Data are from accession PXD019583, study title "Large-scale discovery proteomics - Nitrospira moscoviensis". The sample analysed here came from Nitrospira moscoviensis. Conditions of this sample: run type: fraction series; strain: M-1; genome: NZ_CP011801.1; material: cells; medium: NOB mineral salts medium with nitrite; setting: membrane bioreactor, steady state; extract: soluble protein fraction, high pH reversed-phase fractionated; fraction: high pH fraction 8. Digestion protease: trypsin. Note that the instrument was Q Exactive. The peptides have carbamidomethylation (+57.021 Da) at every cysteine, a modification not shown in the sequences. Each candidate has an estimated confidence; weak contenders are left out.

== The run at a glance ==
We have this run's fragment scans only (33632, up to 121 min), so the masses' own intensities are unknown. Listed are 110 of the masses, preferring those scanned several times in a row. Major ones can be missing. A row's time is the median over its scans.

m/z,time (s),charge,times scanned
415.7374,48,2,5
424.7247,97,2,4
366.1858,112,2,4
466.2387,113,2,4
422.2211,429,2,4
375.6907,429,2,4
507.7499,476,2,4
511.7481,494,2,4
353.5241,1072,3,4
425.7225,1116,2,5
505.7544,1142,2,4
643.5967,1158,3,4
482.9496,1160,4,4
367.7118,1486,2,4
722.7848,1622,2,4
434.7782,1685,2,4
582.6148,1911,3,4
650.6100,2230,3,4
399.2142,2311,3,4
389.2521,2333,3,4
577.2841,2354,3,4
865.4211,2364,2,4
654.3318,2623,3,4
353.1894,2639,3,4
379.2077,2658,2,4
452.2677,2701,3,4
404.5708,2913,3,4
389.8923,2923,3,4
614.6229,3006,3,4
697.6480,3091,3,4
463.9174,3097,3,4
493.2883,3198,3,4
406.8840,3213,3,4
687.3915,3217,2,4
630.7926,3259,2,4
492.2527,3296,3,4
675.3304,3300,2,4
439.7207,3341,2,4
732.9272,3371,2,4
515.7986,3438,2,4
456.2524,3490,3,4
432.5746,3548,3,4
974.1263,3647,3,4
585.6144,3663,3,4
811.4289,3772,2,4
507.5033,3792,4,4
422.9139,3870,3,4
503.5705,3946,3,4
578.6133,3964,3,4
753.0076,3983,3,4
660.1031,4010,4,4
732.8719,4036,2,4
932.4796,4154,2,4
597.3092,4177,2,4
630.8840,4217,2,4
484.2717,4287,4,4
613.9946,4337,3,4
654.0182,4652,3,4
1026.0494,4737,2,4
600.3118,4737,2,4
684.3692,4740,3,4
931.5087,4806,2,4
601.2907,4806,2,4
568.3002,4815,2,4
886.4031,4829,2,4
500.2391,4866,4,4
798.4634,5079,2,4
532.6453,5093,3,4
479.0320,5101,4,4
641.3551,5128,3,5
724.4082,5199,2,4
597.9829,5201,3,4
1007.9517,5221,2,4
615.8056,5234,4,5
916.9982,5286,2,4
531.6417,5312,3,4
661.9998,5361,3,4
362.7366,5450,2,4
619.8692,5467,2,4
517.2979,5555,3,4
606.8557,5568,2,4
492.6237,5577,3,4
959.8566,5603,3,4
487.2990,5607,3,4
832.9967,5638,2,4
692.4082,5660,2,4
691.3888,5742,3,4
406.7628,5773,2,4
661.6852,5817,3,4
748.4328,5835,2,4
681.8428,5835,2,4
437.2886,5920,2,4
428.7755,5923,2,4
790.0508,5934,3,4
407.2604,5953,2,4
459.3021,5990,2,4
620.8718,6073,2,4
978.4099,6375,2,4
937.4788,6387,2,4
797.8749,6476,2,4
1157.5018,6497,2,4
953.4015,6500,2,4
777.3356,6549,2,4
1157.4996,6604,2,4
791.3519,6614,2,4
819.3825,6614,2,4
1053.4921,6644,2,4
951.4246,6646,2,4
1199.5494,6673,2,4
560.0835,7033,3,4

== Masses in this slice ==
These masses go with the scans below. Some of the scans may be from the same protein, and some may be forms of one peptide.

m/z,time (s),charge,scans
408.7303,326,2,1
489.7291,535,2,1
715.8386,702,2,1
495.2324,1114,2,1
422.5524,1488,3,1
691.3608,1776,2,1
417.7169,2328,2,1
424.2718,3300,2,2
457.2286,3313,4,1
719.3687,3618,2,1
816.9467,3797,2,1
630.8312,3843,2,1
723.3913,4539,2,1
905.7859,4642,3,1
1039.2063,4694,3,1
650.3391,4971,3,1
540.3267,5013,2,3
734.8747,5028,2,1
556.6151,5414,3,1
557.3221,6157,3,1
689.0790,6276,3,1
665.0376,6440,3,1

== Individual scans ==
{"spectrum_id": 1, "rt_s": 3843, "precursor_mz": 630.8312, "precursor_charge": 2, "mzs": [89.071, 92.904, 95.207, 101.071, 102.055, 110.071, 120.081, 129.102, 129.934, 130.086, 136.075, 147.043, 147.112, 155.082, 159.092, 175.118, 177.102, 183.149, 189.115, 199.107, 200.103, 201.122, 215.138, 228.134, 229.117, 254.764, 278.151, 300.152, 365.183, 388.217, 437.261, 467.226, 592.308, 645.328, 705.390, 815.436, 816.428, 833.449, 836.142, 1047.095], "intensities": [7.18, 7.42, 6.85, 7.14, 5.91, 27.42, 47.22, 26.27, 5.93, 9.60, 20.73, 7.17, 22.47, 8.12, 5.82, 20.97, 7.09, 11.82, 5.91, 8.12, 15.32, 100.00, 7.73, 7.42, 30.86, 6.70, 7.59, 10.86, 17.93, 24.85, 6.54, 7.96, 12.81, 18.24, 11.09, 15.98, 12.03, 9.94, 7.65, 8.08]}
Proposed sequence: DIAQQLNISMK
P(correct): 99%
Protein: Response regulator, LuxR family (NITMOv2_2539, A0A0K2GED7)
Fragment ions: imm. Q = 101.071, y1-H2O = 129.102, y1-NH3 = 130.086, y1 = 147.112, AQ internal = 200.103, a2 = 201.122, LN internal = 228.134, b2 = 229.117, y2 = 278.151, b3 = 300.152, y3 = 365.183, y5 = 592.308, y6 = 705.390, y7-H2O = 815.436, y7-NH3 = 816.428, y7 = 833.449

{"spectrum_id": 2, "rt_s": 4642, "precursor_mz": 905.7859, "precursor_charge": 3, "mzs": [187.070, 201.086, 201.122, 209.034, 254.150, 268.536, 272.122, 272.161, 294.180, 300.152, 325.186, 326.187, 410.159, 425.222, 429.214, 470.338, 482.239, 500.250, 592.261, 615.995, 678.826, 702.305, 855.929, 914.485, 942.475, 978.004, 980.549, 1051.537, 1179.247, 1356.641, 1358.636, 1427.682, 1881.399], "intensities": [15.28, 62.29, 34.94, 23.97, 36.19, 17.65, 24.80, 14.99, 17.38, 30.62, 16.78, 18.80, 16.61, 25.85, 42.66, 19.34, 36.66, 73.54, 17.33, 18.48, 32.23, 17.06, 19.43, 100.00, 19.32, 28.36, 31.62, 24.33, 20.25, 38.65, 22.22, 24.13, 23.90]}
Proposed sequence: EGLYAVEKDFAALDAAHPTGHVTFR
P(correct): 60%
Not ruled out: something unlisted [40%]
Protein: Membrane protein insertase YidC (oxaA, A0A0K2G780), if the peptide is right
Fragment ions: b2 = 187.070, a3 = 272.161, b3 = 300.152, y16^2 = 855.929, y8 = 914.485, y9 = 1051.537

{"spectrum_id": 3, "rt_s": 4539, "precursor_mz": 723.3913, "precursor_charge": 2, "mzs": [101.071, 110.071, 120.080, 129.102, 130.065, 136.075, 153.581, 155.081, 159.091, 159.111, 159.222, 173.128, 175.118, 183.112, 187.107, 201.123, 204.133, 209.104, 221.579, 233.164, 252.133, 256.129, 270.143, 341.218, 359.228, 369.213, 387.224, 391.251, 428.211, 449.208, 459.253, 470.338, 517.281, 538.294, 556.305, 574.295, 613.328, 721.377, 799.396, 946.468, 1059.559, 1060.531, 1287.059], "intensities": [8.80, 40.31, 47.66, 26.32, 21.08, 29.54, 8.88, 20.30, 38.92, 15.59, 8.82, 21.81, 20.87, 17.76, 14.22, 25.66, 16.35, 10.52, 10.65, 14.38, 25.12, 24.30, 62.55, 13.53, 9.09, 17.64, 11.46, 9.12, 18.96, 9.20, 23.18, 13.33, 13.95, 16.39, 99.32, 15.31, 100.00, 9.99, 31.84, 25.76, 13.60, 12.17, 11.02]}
Proposed sequence: LSSVIFWGPPGTGK
P(correct): 99%
Protein: Replication-associated recombination protein A (NITMOv2_4058, A0A0K2GIL3)
Fragment ions: imm. F = 120.080, y1-H2O = 129.102, GP internal = 155.081, imm. W = 159.091, a2 = 173.128, b2-H2O = 183.112, y2-NH3 = 187.107, b2 = 201.123, y2 = 204.133, GPP internal = 252.133, PGT internal = 256.129, b3-H2O = 270.143, a4 = 359.228, b4-H2O = 369.213, b4 = 387.224, y5 = 459.253, y6-H2O = 538.294, y6 = 556.305, y7 = 613.328, y8 = 799.396, y9 = 946.468, y10 = 1059.559

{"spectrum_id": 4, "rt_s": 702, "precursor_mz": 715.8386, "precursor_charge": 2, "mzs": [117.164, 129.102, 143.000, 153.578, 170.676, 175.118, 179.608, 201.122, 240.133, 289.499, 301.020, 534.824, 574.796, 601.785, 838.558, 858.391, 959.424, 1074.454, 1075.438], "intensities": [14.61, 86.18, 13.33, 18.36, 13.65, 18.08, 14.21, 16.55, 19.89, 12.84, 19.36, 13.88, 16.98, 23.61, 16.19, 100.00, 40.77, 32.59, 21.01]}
Proposed sequence: VEKDTPEQEAER
P(correct): 90%
Protein: Membrane protein insertase YidC (oxaA, A0A0K2G780)
Fragment ions: y1 = 175.118, a2 = 201.122, y10^2 = 601.785, y7 = 858.391, y9 = 1074.454

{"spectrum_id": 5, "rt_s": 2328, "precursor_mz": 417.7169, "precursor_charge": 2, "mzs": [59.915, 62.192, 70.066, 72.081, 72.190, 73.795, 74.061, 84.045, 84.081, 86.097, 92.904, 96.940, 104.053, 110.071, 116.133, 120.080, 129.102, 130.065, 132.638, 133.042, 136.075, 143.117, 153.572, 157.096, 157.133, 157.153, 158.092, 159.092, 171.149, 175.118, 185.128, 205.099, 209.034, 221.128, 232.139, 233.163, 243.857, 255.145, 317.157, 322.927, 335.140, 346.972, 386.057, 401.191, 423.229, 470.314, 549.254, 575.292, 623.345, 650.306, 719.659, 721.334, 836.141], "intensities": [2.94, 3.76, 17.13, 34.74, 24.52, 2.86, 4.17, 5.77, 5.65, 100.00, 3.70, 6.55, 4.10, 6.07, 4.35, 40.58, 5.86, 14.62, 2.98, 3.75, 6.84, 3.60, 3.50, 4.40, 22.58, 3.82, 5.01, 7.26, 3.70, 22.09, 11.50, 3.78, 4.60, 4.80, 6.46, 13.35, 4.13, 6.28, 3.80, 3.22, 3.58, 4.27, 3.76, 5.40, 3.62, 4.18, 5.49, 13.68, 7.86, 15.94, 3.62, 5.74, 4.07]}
Proposed sequence: LATMWGR
P(correct): 99%
Protein: Heat shock protein, Hsp20 family (NITMOv2_3932, A0A0K2GI74)
Fragment ions: imm. T = 74.061, imm. L/I = 86.097, imm. M = 104.053, a2 = 157.133, y1-NH3 = 158.092, imm. W = 159.092, y1 = 175.118, b2 = 185.128, y2 = 232.139, y3-NH3 = 401.191, y4 = 549.254, y5 = 650.306, y6 = 721.334

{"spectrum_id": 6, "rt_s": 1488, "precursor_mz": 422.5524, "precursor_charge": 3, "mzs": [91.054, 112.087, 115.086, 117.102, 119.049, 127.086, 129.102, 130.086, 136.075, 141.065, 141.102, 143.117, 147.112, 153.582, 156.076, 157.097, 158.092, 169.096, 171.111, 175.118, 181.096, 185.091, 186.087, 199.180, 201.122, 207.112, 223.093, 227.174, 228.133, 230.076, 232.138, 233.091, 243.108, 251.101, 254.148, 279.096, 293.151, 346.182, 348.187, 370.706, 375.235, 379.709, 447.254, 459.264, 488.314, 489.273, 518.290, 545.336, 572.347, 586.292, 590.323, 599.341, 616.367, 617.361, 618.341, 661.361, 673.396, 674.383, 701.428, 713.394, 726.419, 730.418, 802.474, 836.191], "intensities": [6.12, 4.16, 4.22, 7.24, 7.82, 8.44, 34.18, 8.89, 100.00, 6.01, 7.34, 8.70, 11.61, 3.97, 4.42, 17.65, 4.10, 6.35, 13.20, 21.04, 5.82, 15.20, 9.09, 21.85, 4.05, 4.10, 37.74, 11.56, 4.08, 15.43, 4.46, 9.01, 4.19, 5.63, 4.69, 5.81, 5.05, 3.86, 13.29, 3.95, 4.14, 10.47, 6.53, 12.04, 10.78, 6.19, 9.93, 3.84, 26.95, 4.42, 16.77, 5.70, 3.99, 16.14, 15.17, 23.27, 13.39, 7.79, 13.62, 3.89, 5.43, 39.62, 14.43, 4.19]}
Proposed sequence: YDGGATGVRLEK
P(correct): 90%
Protein: Membrane protein insertase YidC (oxaA, A0A0K2G780)
Fragment ions: imm. R-NH3 = 112.087, y1-H2O = 129.102, y1-NH3 = 130.086, imm. Y = 136.075, y1 = 147.112, GGA internal = 186.087, DGG internal = 230.076, a2 = 251.101, b2 = 279.096, y4 = 545.336, y6 = 701.428, y7 = 802.474
Apparently also in the isolation window: ILVAVSGGK (2+, m/z 422.27): b2 = 227.174, y4 = 348.187, y5 = 447.254, y6 = 518.290, y7 = 617.361

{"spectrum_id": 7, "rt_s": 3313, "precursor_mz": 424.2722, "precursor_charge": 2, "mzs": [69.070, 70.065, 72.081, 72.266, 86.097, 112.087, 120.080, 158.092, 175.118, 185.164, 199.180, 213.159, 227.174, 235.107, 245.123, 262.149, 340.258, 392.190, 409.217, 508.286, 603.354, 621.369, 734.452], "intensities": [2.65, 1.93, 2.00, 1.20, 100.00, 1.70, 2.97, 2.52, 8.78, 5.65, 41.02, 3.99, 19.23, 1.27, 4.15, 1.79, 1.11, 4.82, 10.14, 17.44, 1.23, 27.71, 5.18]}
Proposed sequence: ILIVFSR
P(correct): 99%
Protein: Uncharacterized protein (NITMOv2_1058, A0A0K2G9F8)
Fragment ions: imm. V = 72.081, imm. L/I = 86.097, imm. R-NH3 = 112.087, imm. F = 120.080, y1-NH3 = 158.092, y1 = 175.118, IV-CO internal = 185.164, a2 = 199.180, IV internal = 213.159, b2 = 227.174, FS internal = 235.107, y2-NH3 = 245.123, y2 = 262.149, b3 = 340.258, y3-NH3 = 392.190, y3 = 409.217, y4 = 508.286, y5-H2O = 603.354, y5 = 621.369, y6 = 734.452

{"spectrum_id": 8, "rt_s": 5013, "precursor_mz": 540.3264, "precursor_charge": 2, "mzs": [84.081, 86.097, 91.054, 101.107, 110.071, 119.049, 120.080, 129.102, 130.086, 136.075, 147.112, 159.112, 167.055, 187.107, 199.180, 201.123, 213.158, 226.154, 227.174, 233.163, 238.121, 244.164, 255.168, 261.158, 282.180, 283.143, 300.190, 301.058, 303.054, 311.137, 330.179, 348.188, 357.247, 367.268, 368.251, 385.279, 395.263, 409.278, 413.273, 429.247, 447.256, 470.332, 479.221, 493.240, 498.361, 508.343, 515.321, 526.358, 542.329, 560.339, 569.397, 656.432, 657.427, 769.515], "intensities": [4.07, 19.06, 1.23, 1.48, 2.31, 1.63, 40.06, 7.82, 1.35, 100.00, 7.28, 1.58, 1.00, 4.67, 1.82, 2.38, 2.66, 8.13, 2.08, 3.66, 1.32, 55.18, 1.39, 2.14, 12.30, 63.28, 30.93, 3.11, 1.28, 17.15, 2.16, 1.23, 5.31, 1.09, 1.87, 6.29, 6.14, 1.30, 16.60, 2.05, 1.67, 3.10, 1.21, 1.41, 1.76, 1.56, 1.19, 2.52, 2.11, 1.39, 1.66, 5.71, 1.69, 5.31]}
Proposed sequence: YFLSVLIPK
P(correct): 99%
Protein: Membrane protein insertase YidC (oxaA, A0A0K2G780)
Fragment ions: imm. K-NH3 = 84.081, imm. L/I = 86.097, imm. K = 101.107, imm. F = 120.080, y1-H2O = 129.102, y1-NH3 = 130.086, imm. Y = 136.075, y1 = 147.112, SV-CO internal = 159.112, SV internal = 187.107, LI-CO internal = 199.180, LS internal = 201.123, VL internal = 213.158, y2-H2O = 226.154, LI internal = 227.174, FL-CO internal = 233.163, y2 = 244.164, FL internal = 261.158, LSV-H2O internal = 282.180, a2 = 283.143, LSV internal = 300.190, b2 = 311.137, FLS-H2O internal = 330.179, FLS internal = 348.188, y3 = 357.247, LSVL internal = 413.273, FLSV internal = 447.256, y4 = 470.332, b4-H2O = 493.240, y5 = 569.397, y6 = 656.432, y7 = 769.515

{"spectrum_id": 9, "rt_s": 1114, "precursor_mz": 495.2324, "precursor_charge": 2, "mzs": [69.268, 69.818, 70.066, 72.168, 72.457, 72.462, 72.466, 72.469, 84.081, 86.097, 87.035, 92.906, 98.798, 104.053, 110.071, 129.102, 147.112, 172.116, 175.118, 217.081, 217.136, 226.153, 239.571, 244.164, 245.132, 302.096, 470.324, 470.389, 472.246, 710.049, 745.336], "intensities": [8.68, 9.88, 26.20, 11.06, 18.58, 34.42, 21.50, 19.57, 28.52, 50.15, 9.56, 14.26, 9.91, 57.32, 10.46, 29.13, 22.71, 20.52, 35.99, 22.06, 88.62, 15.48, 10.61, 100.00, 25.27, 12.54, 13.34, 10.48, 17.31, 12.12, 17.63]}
Proposed sequence: MLEAGEDPK
P(correct): 90%
Protein: Replication-associated recombination protein A (NITMOv2_4058, A0A0K2GIL3)
Fragment ions: imm. P = 70.066, imm. K-NH3 = 84.081, imm. L/I = 86.097, imm. M = 104.053, y1-H2O = 129.102, y1 = 147.112, a2 = 217.136, y2-H2O = 226.153, y2 = 244.164, b2 = 245.132, GED internal = 302.096, y7 = 745.336

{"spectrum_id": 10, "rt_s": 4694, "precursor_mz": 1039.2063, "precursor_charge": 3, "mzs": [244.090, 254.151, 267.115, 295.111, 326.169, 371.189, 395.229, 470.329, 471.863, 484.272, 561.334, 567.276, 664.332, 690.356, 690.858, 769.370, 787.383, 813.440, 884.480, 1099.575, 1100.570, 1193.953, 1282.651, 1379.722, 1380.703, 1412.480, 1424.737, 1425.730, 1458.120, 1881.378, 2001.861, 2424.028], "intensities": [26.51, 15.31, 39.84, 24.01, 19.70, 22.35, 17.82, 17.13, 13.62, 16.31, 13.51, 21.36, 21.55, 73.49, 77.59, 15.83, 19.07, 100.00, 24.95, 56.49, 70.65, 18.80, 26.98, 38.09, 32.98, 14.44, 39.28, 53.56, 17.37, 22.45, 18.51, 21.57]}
Proposed sequence: ELGLAPLPAVTTTESPASPPATEAPPSAVQSK via the M+1 peak
P(correct): 60%
Not ruled out: something unlisted [40%]
Protein: Membrane protein insertase YidC (oxaA, A0A0K2G780), if the peptide is right
Fragment ions: b4-H2O = 395.229, b5 = 484.272, PPATEA internal = 567.276, y14^2 = 690.356, y14^2 iso1 = 690.858, y8 = 813.440, y9 = 884.480, y13 = 1282.651

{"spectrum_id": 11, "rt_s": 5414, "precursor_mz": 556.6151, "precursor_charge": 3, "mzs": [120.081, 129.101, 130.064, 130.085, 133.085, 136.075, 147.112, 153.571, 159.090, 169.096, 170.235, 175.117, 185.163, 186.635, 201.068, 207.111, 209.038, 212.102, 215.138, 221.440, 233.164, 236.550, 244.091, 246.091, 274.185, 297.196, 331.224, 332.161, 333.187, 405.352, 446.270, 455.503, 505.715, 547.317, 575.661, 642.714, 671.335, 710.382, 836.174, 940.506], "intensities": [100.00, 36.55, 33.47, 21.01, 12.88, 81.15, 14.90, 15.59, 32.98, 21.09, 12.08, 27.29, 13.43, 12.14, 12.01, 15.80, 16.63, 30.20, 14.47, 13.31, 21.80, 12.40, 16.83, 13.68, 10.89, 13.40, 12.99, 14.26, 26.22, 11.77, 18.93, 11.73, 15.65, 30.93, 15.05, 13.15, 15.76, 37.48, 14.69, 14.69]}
Proposed sequence: GDAQVSTWLYTIASR
P(correct): 90%
Protein: Putative RNA polymerase sigma-E factor (Sigma-24) (NITMOv2_4588, A0A0K2GJ48)
Fragment ions: imm. Y = 136.075, imm. W = 159.090, y1 = 175.117, b3 = 244.091, y3 = 333.187, y4 = 446.270, y5 = 547.317, y6 = 710.382

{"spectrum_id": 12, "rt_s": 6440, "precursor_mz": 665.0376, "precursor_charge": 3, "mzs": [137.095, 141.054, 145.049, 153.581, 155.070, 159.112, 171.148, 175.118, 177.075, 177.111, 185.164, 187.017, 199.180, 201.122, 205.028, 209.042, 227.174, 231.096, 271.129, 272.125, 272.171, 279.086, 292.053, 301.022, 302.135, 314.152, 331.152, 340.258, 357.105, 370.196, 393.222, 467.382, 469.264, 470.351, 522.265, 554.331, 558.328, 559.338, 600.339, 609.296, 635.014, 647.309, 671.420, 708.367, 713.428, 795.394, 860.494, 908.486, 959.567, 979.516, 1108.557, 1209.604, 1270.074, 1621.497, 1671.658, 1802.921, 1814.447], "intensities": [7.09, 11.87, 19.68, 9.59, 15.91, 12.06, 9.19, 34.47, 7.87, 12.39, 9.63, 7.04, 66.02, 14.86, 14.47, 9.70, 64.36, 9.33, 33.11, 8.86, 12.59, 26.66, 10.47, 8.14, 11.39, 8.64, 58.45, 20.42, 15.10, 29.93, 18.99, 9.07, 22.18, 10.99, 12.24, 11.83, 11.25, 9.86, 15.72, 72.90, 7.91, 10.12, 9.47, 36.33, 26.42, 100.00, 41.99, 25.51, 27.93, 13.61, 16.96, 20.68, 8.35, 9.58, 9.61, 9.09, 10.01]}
Proposed sequence: IILVTMLTEAISVSEAFR
P(correct): 99%
Protein: Response regulator, LuxR family (NITMOv2_2539, A0A0K2GED7)
Fragment ions: y1 = 175.118, a2 = 199.180, VT internal = 201.122, b2 = 227.174, TE internal = 231.096, TEA internal = 302.135, b3 = 340.258, y3 = 393.222, y4 = 522.265, y5 = 609.296, y6 = 708.367, y7 = 795.394, y8 = 908.486, y9 = 979.516, y10 = 1108.557, y11 = 1209.604

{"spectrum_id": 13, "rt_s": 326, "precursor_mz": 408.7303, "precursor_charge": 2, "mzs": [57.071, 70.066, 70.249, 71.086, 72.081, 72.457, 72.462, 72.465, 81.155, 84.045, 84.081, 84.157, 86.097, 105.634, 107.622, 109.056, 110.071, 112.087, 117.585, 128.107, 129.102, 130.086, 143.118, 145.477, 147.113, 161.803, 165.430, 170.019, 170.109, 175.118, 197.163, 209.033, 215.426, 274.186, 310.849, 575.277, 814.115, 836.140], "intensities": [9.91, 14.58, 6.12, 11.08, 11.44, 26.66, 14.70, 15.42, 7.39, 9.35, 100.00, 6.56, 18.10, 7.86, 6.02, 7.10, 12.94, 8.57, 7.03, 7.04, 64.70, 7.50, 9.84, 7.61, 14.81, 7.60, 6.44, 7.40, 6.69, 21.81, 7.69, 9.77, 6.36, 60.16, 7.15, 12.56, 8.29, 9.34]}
Proposed sequence: KIDADVR
P(correct): 95%
Protein: Response regulator, LuxR family (NITMOv2_2539, A0A0K2GED7)
Fragment ions: imm. V = 72.081, imm. K-NH3 = 84.081, imm. L/I = 86.097, imm. R-NH3 = 112.087, y1 = 175.118, y2 = 274.186, y5 = 575.277

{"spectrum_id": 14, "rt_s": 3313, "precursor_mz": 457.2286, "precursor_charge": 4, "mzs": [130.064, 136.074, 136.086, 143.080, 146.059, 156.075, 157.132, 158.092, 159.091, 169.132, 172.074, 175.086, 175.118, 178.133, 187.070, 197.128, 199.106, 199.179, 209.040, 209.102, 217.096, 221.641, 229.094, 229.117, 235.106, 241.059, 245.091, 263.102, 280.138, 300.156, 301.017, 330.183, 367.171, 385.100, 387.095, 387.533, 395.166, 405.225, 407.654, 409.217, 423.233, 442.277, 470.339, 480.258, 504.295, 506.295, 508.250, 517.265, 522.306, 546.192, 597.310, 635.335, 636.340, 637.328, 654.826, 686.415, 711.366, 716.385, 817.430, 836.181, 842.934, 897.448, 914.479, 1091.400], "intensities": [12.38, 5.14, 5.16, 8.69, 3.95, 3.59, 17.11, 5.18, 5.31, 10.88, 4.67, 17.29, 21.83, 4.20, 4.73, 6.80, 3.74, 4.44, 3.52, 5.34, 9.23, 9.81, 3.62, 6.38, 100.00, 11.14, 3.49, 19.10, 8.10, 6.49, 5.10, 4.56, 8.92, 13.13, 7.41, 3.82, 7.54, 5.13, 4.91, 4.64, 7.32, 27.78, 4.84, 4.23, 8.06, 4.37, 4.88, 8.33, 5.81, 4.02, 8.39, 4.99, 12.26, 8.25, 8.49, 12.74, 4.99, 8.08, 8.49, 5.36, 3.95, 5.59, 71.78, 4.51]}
Proposed sequence: DFAALDAAHPTGHVTFR
P(correct): 99%
Protein: Membrane protein insertase YidC (oxaA, A0A0K2G780)
Fragment ions: AA internal = 143.080, y1-NH3 = 158.092, y1 = 175.118, DA internal = 187.070, PT internal = 199.106, AH internal = 209.102, LD internal = 229.117, a2 = 235.106, b2-H2O = 245.091, b2 = 263.102, AAH internal = 280.138, ALD internal = 300.156, y5^2 = 330.183, DAAH internal = 395.166, y3-H2O = 405.225, y7^2 = 409.217, y3 = 423.233, y4-H2O = 504.295, y9-H2O^2 = 517.265, y4 = 522.306, y11^2 = 597.310, y12^2 = 654.826, y13^2 = 711.366, y6 = 716.385, y7 = 817.430, y8-NH3 = 897.448, y8 = 914.479

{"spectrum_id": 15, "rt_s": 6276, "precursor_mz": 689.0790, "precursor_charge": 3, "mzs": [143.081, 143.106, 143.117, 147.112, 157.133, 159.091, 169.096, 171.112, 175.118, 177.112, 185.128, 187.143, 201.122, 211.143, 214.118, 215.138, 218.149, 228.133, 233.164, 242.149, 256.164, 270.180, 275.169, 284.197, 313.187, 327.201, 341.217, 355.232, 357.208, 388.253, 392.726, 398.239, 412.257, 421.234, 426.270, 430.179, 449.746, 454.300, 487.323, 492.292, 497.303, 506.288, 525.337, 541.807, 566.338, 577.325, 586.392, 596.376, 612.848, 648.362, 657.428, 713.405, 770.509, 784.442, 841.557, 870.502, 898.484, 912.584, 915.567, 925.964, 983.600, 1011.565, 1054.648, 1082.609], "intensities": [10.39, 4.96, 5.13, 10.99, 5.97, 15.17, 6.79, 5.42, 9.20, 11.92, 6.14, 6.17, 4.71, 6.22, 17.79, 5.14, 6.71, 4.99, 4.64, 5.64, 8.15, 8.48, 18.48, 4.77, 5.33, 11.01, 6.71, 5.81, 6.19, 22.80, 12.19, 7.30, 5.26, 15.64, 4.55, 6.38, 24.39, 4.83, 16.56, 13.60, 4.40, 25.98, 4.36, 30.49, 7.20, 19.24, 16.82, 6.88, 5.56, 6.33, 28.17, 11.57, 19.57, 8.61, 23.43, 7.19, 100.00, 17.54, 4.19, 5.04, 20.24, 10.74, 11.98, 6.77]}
Proposed sequence: RPAGLAFAGGLAAAALAVVLGAK
P(correct): 99%
Protein: Uncharacterized protein (NITMOv2_1058, A0A0K2G9F8)
Fragment ions: AA internal = 143.081, GL-CO internal = 143.117, y1 = 147.112, LA-CO internal = 157.133, PA internal = 169.096, GL internal = 171.112, LA internal = 185.128, y2-NH3 = 201.122, AAA internal = 214.118, y2 = 218.149, GGL internal = 228.133, AGL internal = 242.149, LAA internal = 256.164, AVV internal = 270.180, y3 = 275.169, LAV internal = 284.197, AGLA internal = 313.187, LAAA internal = 327.201, VLGA internal = 341.217, ALAV internal = 355.232, b7^2 = 357.208, y4 = 388.253, b8^2 = 392.726, b9^2 = 421.234, b10^2 = 449.746, y5 = 487.323, b11^2 = 506.288, b12^2 = 541.807, b6 = 566.338, b13^2 = 577.325, y6 = 586.392, b14^2 = 612.848, b15^2 = 648.362, y7 = 657.428, b7 = 713.405, y8 = 770.509, b8 = 784.442, y9 = 841.557, b10 = 898.484, y10 = 912.584, b11 = 1011.565, y12 = 1054.648, b12 = 1082.609

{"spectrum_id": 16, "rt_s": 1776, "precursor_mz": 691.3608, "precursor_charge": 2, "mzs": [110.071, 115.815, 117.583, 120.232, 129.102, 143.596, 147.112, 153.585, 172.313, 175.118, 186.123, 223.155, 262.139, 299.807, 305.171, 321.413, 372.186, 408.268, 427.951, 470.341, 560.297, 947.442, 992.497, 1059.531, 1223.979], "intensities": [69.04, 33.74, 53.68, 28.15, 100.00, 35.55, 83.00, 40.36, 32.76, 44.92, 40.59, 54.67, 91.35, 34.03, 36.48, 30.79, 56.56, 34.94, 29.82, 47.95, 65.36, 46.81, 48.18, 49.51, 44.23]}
Proposed sequence: KGHIEWAGLQDK
P(correct): 90%
Protein: Membrane protein insertase YidC (oxaA, A0A0K2G780)
Fragment ions: imm. H = 110.071, y1-H2O = 129.102, y1 = 147.112, b2 = 186.123, y2 = 262.139, b3-H2O = 305.171, y3-H2O = 372.186, y5 = 560.297

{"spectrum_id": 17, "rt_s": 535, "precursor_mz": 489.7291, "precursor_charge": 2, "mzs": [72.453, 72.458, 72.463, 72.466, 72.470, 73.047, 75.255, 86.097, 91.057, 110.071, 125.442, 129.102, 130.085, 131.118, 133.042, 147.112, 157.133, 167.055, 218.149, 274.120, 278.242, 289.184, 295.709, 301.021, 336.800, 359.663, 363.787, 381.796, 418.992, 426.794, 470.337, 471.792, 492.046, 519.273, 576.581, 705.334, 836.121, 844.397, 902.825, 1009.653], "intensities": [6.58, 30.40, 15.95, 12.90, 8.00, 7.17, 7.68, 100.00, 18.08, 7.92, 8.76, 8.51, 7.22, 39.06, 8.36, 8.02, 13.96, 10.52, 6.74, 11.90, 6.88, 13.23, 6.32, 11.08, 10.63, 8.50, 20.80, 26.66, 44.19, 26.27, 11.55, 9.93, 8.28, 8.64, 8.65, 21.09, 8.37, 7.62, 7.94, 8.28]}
Proposed sequence: LCGETEAAK
P(correct): 99%
Protein: Putative RNA polymerase sigma-E factor (Sigma-24) (NITMOv2_4588, A0A0K2GJ48)
Fragment ions: imm. L/I = 86.097, y1-H2O = 129.102, y1-NH3 = 130.085, imm. C(cam) = 133.042, y1 = 147.112, y2 = 218.149, b2 = 274.120, y3 = 289.184, y5 = 519.273, y7 = 705.334

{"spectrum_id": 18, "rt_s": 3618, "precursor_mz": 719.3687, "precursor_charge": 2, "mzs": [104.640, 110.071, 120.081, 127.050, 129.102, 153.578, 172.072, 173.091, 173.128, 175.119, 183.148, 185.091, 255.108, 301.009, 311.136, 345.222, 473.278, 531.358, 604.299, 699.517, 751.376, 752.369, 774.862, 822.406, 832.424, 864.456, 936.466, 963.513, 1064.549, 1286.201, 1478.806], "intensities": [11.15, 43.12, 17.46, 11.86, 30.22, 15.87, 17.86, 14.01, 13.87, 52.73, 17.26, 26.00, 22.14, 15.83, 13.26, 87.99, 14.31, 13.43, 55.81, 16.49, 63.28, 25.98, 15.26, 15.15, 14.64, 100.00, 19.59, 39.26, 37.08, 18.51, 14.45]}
Proposed sequence: GNTTTVLFSGDLGR
P(correct): 99%
Protein: Putative RNA-metabolising metallo-beta-lactamase (NITMOv2_0242, A0A0K2G6T0)
Fragment ions: imm. F = 120.081, b2 = 172.072, y1 = 175.119, b3-H2O = 255.108, y3 = 345.222, y6 = 604.299, y7 = 751.376, y8 = 864.456, y9 = 963.513

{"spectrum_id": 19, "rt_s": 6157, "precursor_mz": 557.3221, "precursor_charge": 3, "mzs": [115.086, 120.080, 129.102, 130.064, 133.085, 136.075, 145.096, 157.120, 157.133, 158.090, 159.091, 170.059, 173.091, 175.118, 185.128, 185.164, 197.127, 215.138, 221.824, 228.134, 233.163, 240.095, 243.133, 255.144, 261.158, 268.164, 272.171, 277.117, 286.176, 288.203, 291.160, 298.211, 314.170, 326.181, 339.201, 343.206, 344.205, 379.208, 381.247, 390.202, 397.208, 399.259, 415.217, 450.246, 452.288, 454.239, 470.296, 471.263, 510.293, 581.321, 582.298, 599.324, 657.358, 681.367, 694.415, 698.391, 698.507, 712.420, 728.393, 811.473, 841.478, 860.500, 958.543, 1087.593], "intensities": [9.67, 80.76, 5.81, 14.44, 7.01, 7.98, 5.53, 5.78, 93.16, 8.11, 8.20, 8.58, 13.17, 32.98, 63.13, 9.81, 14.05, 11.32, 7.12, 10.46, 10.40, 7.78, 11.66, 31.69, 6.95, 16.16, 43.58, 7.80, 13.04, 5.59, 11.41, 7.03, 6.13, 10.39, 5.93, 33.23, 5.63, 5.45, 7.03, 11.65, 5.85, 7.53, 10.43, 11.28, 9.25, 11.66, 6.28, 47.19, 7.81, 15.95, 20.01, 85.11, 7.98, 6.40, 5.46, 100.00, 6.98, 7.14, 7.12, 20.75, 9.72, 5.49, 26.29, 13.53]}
Proposed sequence: ALLTALEFIVQQAPR
P(correct): 99%
Protein: Replication-associated recombination protein A (NITMOv2_4058, A0A0K2GIL3)
Fragment ions: imm. F = 120.080, TA-CO internal = 145.096, a2 = 157.133, y1-NH3 = 158.090, TA internal = 173.091, y1 = 175.118, b2 = 185.128, LT-H2O internal = 197.127, LT internal = 215.138, VQ internal = 228.134, FI-CO internal = 233.163, LE internal = 243.133, y2-NH3 = 255.144, FI internal = 261.158, LTA-H2O internal = 268.164, y2 = 272.171, EF internal = 277.117, LTA internal = 286.176, b3 = 298.211, ALE internal = 314.170, y3-NH3 = 326.181, y3 = 343.206, b4-H2O = 381.247, LEF internal = 390.202, b4 = 399.259, TALE internal = 415.217, b5-H2O = 452.288, y4-NH3 = 454.239, b5 = 470.296, y4 = 471.263, y5-NH3 = 582.298, y5 = 599.324, y6-NH3 = 681.367, b7-H2O = 694.415, y6 = 698.391, b7 = 712.420, y7 = 811.473, b8-H2O = 841.478, y8 = 958.543, y9 = 1087.593

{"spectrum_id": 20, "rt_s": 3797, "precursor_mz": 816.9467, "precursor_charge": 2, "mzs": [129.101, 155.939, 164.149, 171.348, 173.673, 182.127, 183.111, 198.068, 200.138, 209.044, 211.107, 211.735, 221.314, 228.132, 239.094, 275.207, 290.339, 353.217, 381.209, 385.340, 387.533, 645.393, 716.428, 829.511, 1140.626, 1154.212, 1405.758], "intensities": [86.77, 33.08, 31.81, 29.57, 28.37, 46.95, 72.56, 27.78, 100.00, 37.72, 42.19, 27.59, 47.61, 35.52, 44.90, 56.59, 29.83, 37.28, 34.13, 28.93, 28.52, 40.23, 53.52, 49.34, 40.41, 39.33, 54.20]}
Proposed sequence: QVGLENYLAEQIKK
P(correct): 90%
Protein: Bacterioferritin (bfrB, A0A0K2G8K8)
Fragment ions: y1-H2O = 129.101, a2 = 200.138, b2-NH3 = 211.107, b2 = 228.132, y2 = 275.207, b4-NH3 = 381.209, y5 = 645.393, y6 = 716.428, y7 = 829.511, y12 = 1405.758

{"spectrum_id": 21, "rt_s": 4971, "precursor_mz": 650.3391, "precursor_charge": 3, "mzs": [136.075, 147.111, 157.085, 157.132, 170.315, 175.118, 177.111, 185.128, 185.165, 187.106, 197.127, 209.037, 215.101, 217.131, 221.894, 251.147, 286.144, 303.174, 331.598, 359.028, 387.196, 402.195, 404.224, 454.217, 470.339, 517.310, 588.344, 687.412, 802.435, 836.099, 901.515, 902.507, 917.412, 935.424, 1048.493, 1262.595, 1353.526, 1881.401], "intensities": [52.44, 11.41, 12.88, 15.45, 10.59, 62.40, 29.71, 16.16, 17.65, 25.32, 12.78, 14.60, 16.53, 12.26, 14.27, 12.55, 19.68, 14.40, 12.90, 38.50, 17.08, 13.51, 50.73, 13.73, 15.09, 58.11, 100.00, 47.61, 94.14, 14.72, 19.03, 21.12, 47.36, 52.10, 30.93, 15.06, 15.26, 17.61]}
Proposed sequence: LTFHADSYLVDVALTQR
P(correct): 99%
Protein: Membrane protein insertase YidC (oxaA, A0A0K2G780)
Fragment ions: imm. Y = 136.075, AL-CO internal = 157.132, y1 = 175.118, AL internal = 185.128, VD-CO internal = 187.106, b2-H2O = 197.127, VD internal = 215.101, y2 = 303.174, y3-NH3 = 387.196, y3 = 404.224, y4 = 517.310, y5 = 588.344, y6 = 687.412, y7 = 802.435, y8 = 901.515, b8-H2O = 917.412, b8 = 935.424, b9 = 1048.493, b11 = 1262.595

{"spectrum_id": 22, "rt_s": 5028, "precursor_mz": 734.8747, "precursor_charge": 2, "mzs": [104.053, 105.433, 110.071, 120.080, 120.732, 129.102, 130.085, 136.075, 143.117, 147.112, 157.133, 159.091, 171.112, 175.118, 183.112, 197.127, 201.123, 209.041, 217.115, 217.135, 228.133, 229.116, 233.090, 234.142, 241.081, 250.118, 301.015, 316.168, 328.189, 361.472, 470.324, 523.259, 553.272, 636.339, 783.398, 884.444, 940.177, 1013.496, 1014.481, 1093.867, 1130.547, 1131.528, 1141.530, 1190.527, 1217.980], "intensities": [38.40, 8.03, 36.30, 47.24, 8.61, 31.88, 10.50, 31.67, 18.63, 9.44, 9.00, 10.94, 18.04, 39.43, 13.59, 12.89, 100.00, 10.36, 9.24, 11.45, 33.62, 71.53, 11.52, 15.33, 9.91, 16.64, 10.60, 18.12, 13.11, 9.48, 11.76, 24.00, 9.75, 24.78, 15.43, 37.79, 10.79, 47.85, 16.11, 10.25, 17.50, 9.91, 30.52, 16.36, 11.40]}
Proposed sequence: DLVQETFLNAYR
P(correct): 99%
Protein: Putative RNA polymerase sigma-E factor (Sigma-24) (NITMOv2_4588, A0A0K2GJ48)
Fragment ions: imm. F = 120.080, imm. Y = 136.075, y1 = 175.118, a2 = 201.123, VQ internal = 228.133, b2 = 229.116, b3 = 328.189, y4 = 523.259, y5 = 636.339, y6 = 783.398, y7 = 884.444, y8 = 1013.496

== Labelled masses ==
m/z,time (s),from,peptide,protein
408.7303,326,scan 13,KIDADVR,"Response regulator, LuxR family (A0A0K2GED7)"
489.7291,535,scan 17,LCGETEAAK,Putative RNA polymerase sigma-E factor (Sigma-24) (A0A0K2GJ48)
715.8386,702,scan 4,VEKDTPEQEAER,oxaA
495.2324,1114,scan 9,MLEAGEDPK,Replication-associated recombination protein A (A0A0K2GIL3)
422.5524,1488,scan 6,YDGGATGVRLEK,oxaA
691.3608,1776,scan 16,KGHIEWAGLQDK,oxaA
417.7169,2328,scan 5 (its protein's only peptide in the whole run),LATMWGR,"Heat shock protein, Hsp20 family (A0A0K2GI74) (rests on one peptide)"
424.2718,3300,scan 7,ILIVFSR,Uncharacterized protein (A0A0K2G9F8)
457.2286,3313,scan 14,DFAALDAAHPTGHVTFR,oxaA
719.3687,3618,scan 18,GNTTTVLFSGDLGR,Putative RNA-metabolising metallo-beta-lactamase (A0A0K2G6T0)
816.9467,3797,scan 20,QVGLENYLAEQIKK,bfrB
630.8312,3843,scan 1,DIAQQLNISMK,"Response regulator, LuxR family (A0A0K2GED7)"
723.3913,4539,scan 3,LSSVIFWGPPGTGK,Replication-associated recombination protein A (A0A0K2GIL3)
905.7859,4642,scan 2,EGLYAVEKDFAALDAAHPTGHVTFR (uncertain),"oxaA, if the peptide is right"
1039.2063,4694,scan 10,ELGLAPLPAVTTTESPASPPATEAPPSAVQSK via the M+1 peak (uncertain),"oxaA, if the peptide is right"
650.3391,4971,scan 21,LTFHADSYLVDVALTQR,oxaA
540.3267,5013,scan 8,YFLSVLIPK,oxaA
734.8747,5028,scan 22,DLVQETFLNAYR,Putative RNA polymerase sigma-E factor (Sigma-24) (A0A0K2GJ48)
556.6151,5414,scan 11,GDAQVSTWLYTIASR,Putative RNA polymerase sigma-E factor (Sigma-24) (A0A0K2GJ48)
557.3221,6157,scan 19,ALLTALEFIVQQAPR,Replication-associated recombination protein A (A0A0K2GIL3)
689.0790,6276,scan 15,RPAGLAFAGGLAAAALAVVLGAK,Uncharacterized protein (A0A0K2G9F8)
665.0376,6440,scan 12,IILVTMLTEAISVSEAFR,"Response regulator, LuxR family (A0A0K2GED7)"

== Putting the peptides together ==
- Scans 1, 12 and 13: 3 peptides of Response regulator, LuxR family (NITMOv2_2539, A0A0K2GED7). These scans cover residues 78-95, 128-134 and 170-180 of its 213 residues.
- Scans 3, 9 and 19: 3 peptides of Replication-associated recombination protein A (NITMOv2_4058, A0A0K2GIL3). These scans cover residues 59-72, 220-234 and 291-299 of its 431 residues.
- Scans 4, 6, 8, 14, 16 and 21: 6 peptides of Membrane protein insertase YidC (oxaA, A0A0K2G780). These scans cover residues 162-190, 192-208 and 245-277 of its 563 residues. Scans 2 and 10 may belong here too.
- Scans 7 and 15: 2 peptides of Uncharacterized protein (NITMOv2_1058, A0A0K2G9F8). These scans cover residues 83-105 and 415-421 of its 479 residues.
- Scans 11, 17 and 22: 3 peptides of Putative RNA polymerase sigma-E factor (Sigma-24) (NITMOv2_4588, A0A0K2GJ48). These scans cover residues 41-61 and 68-82 of its 207 residues.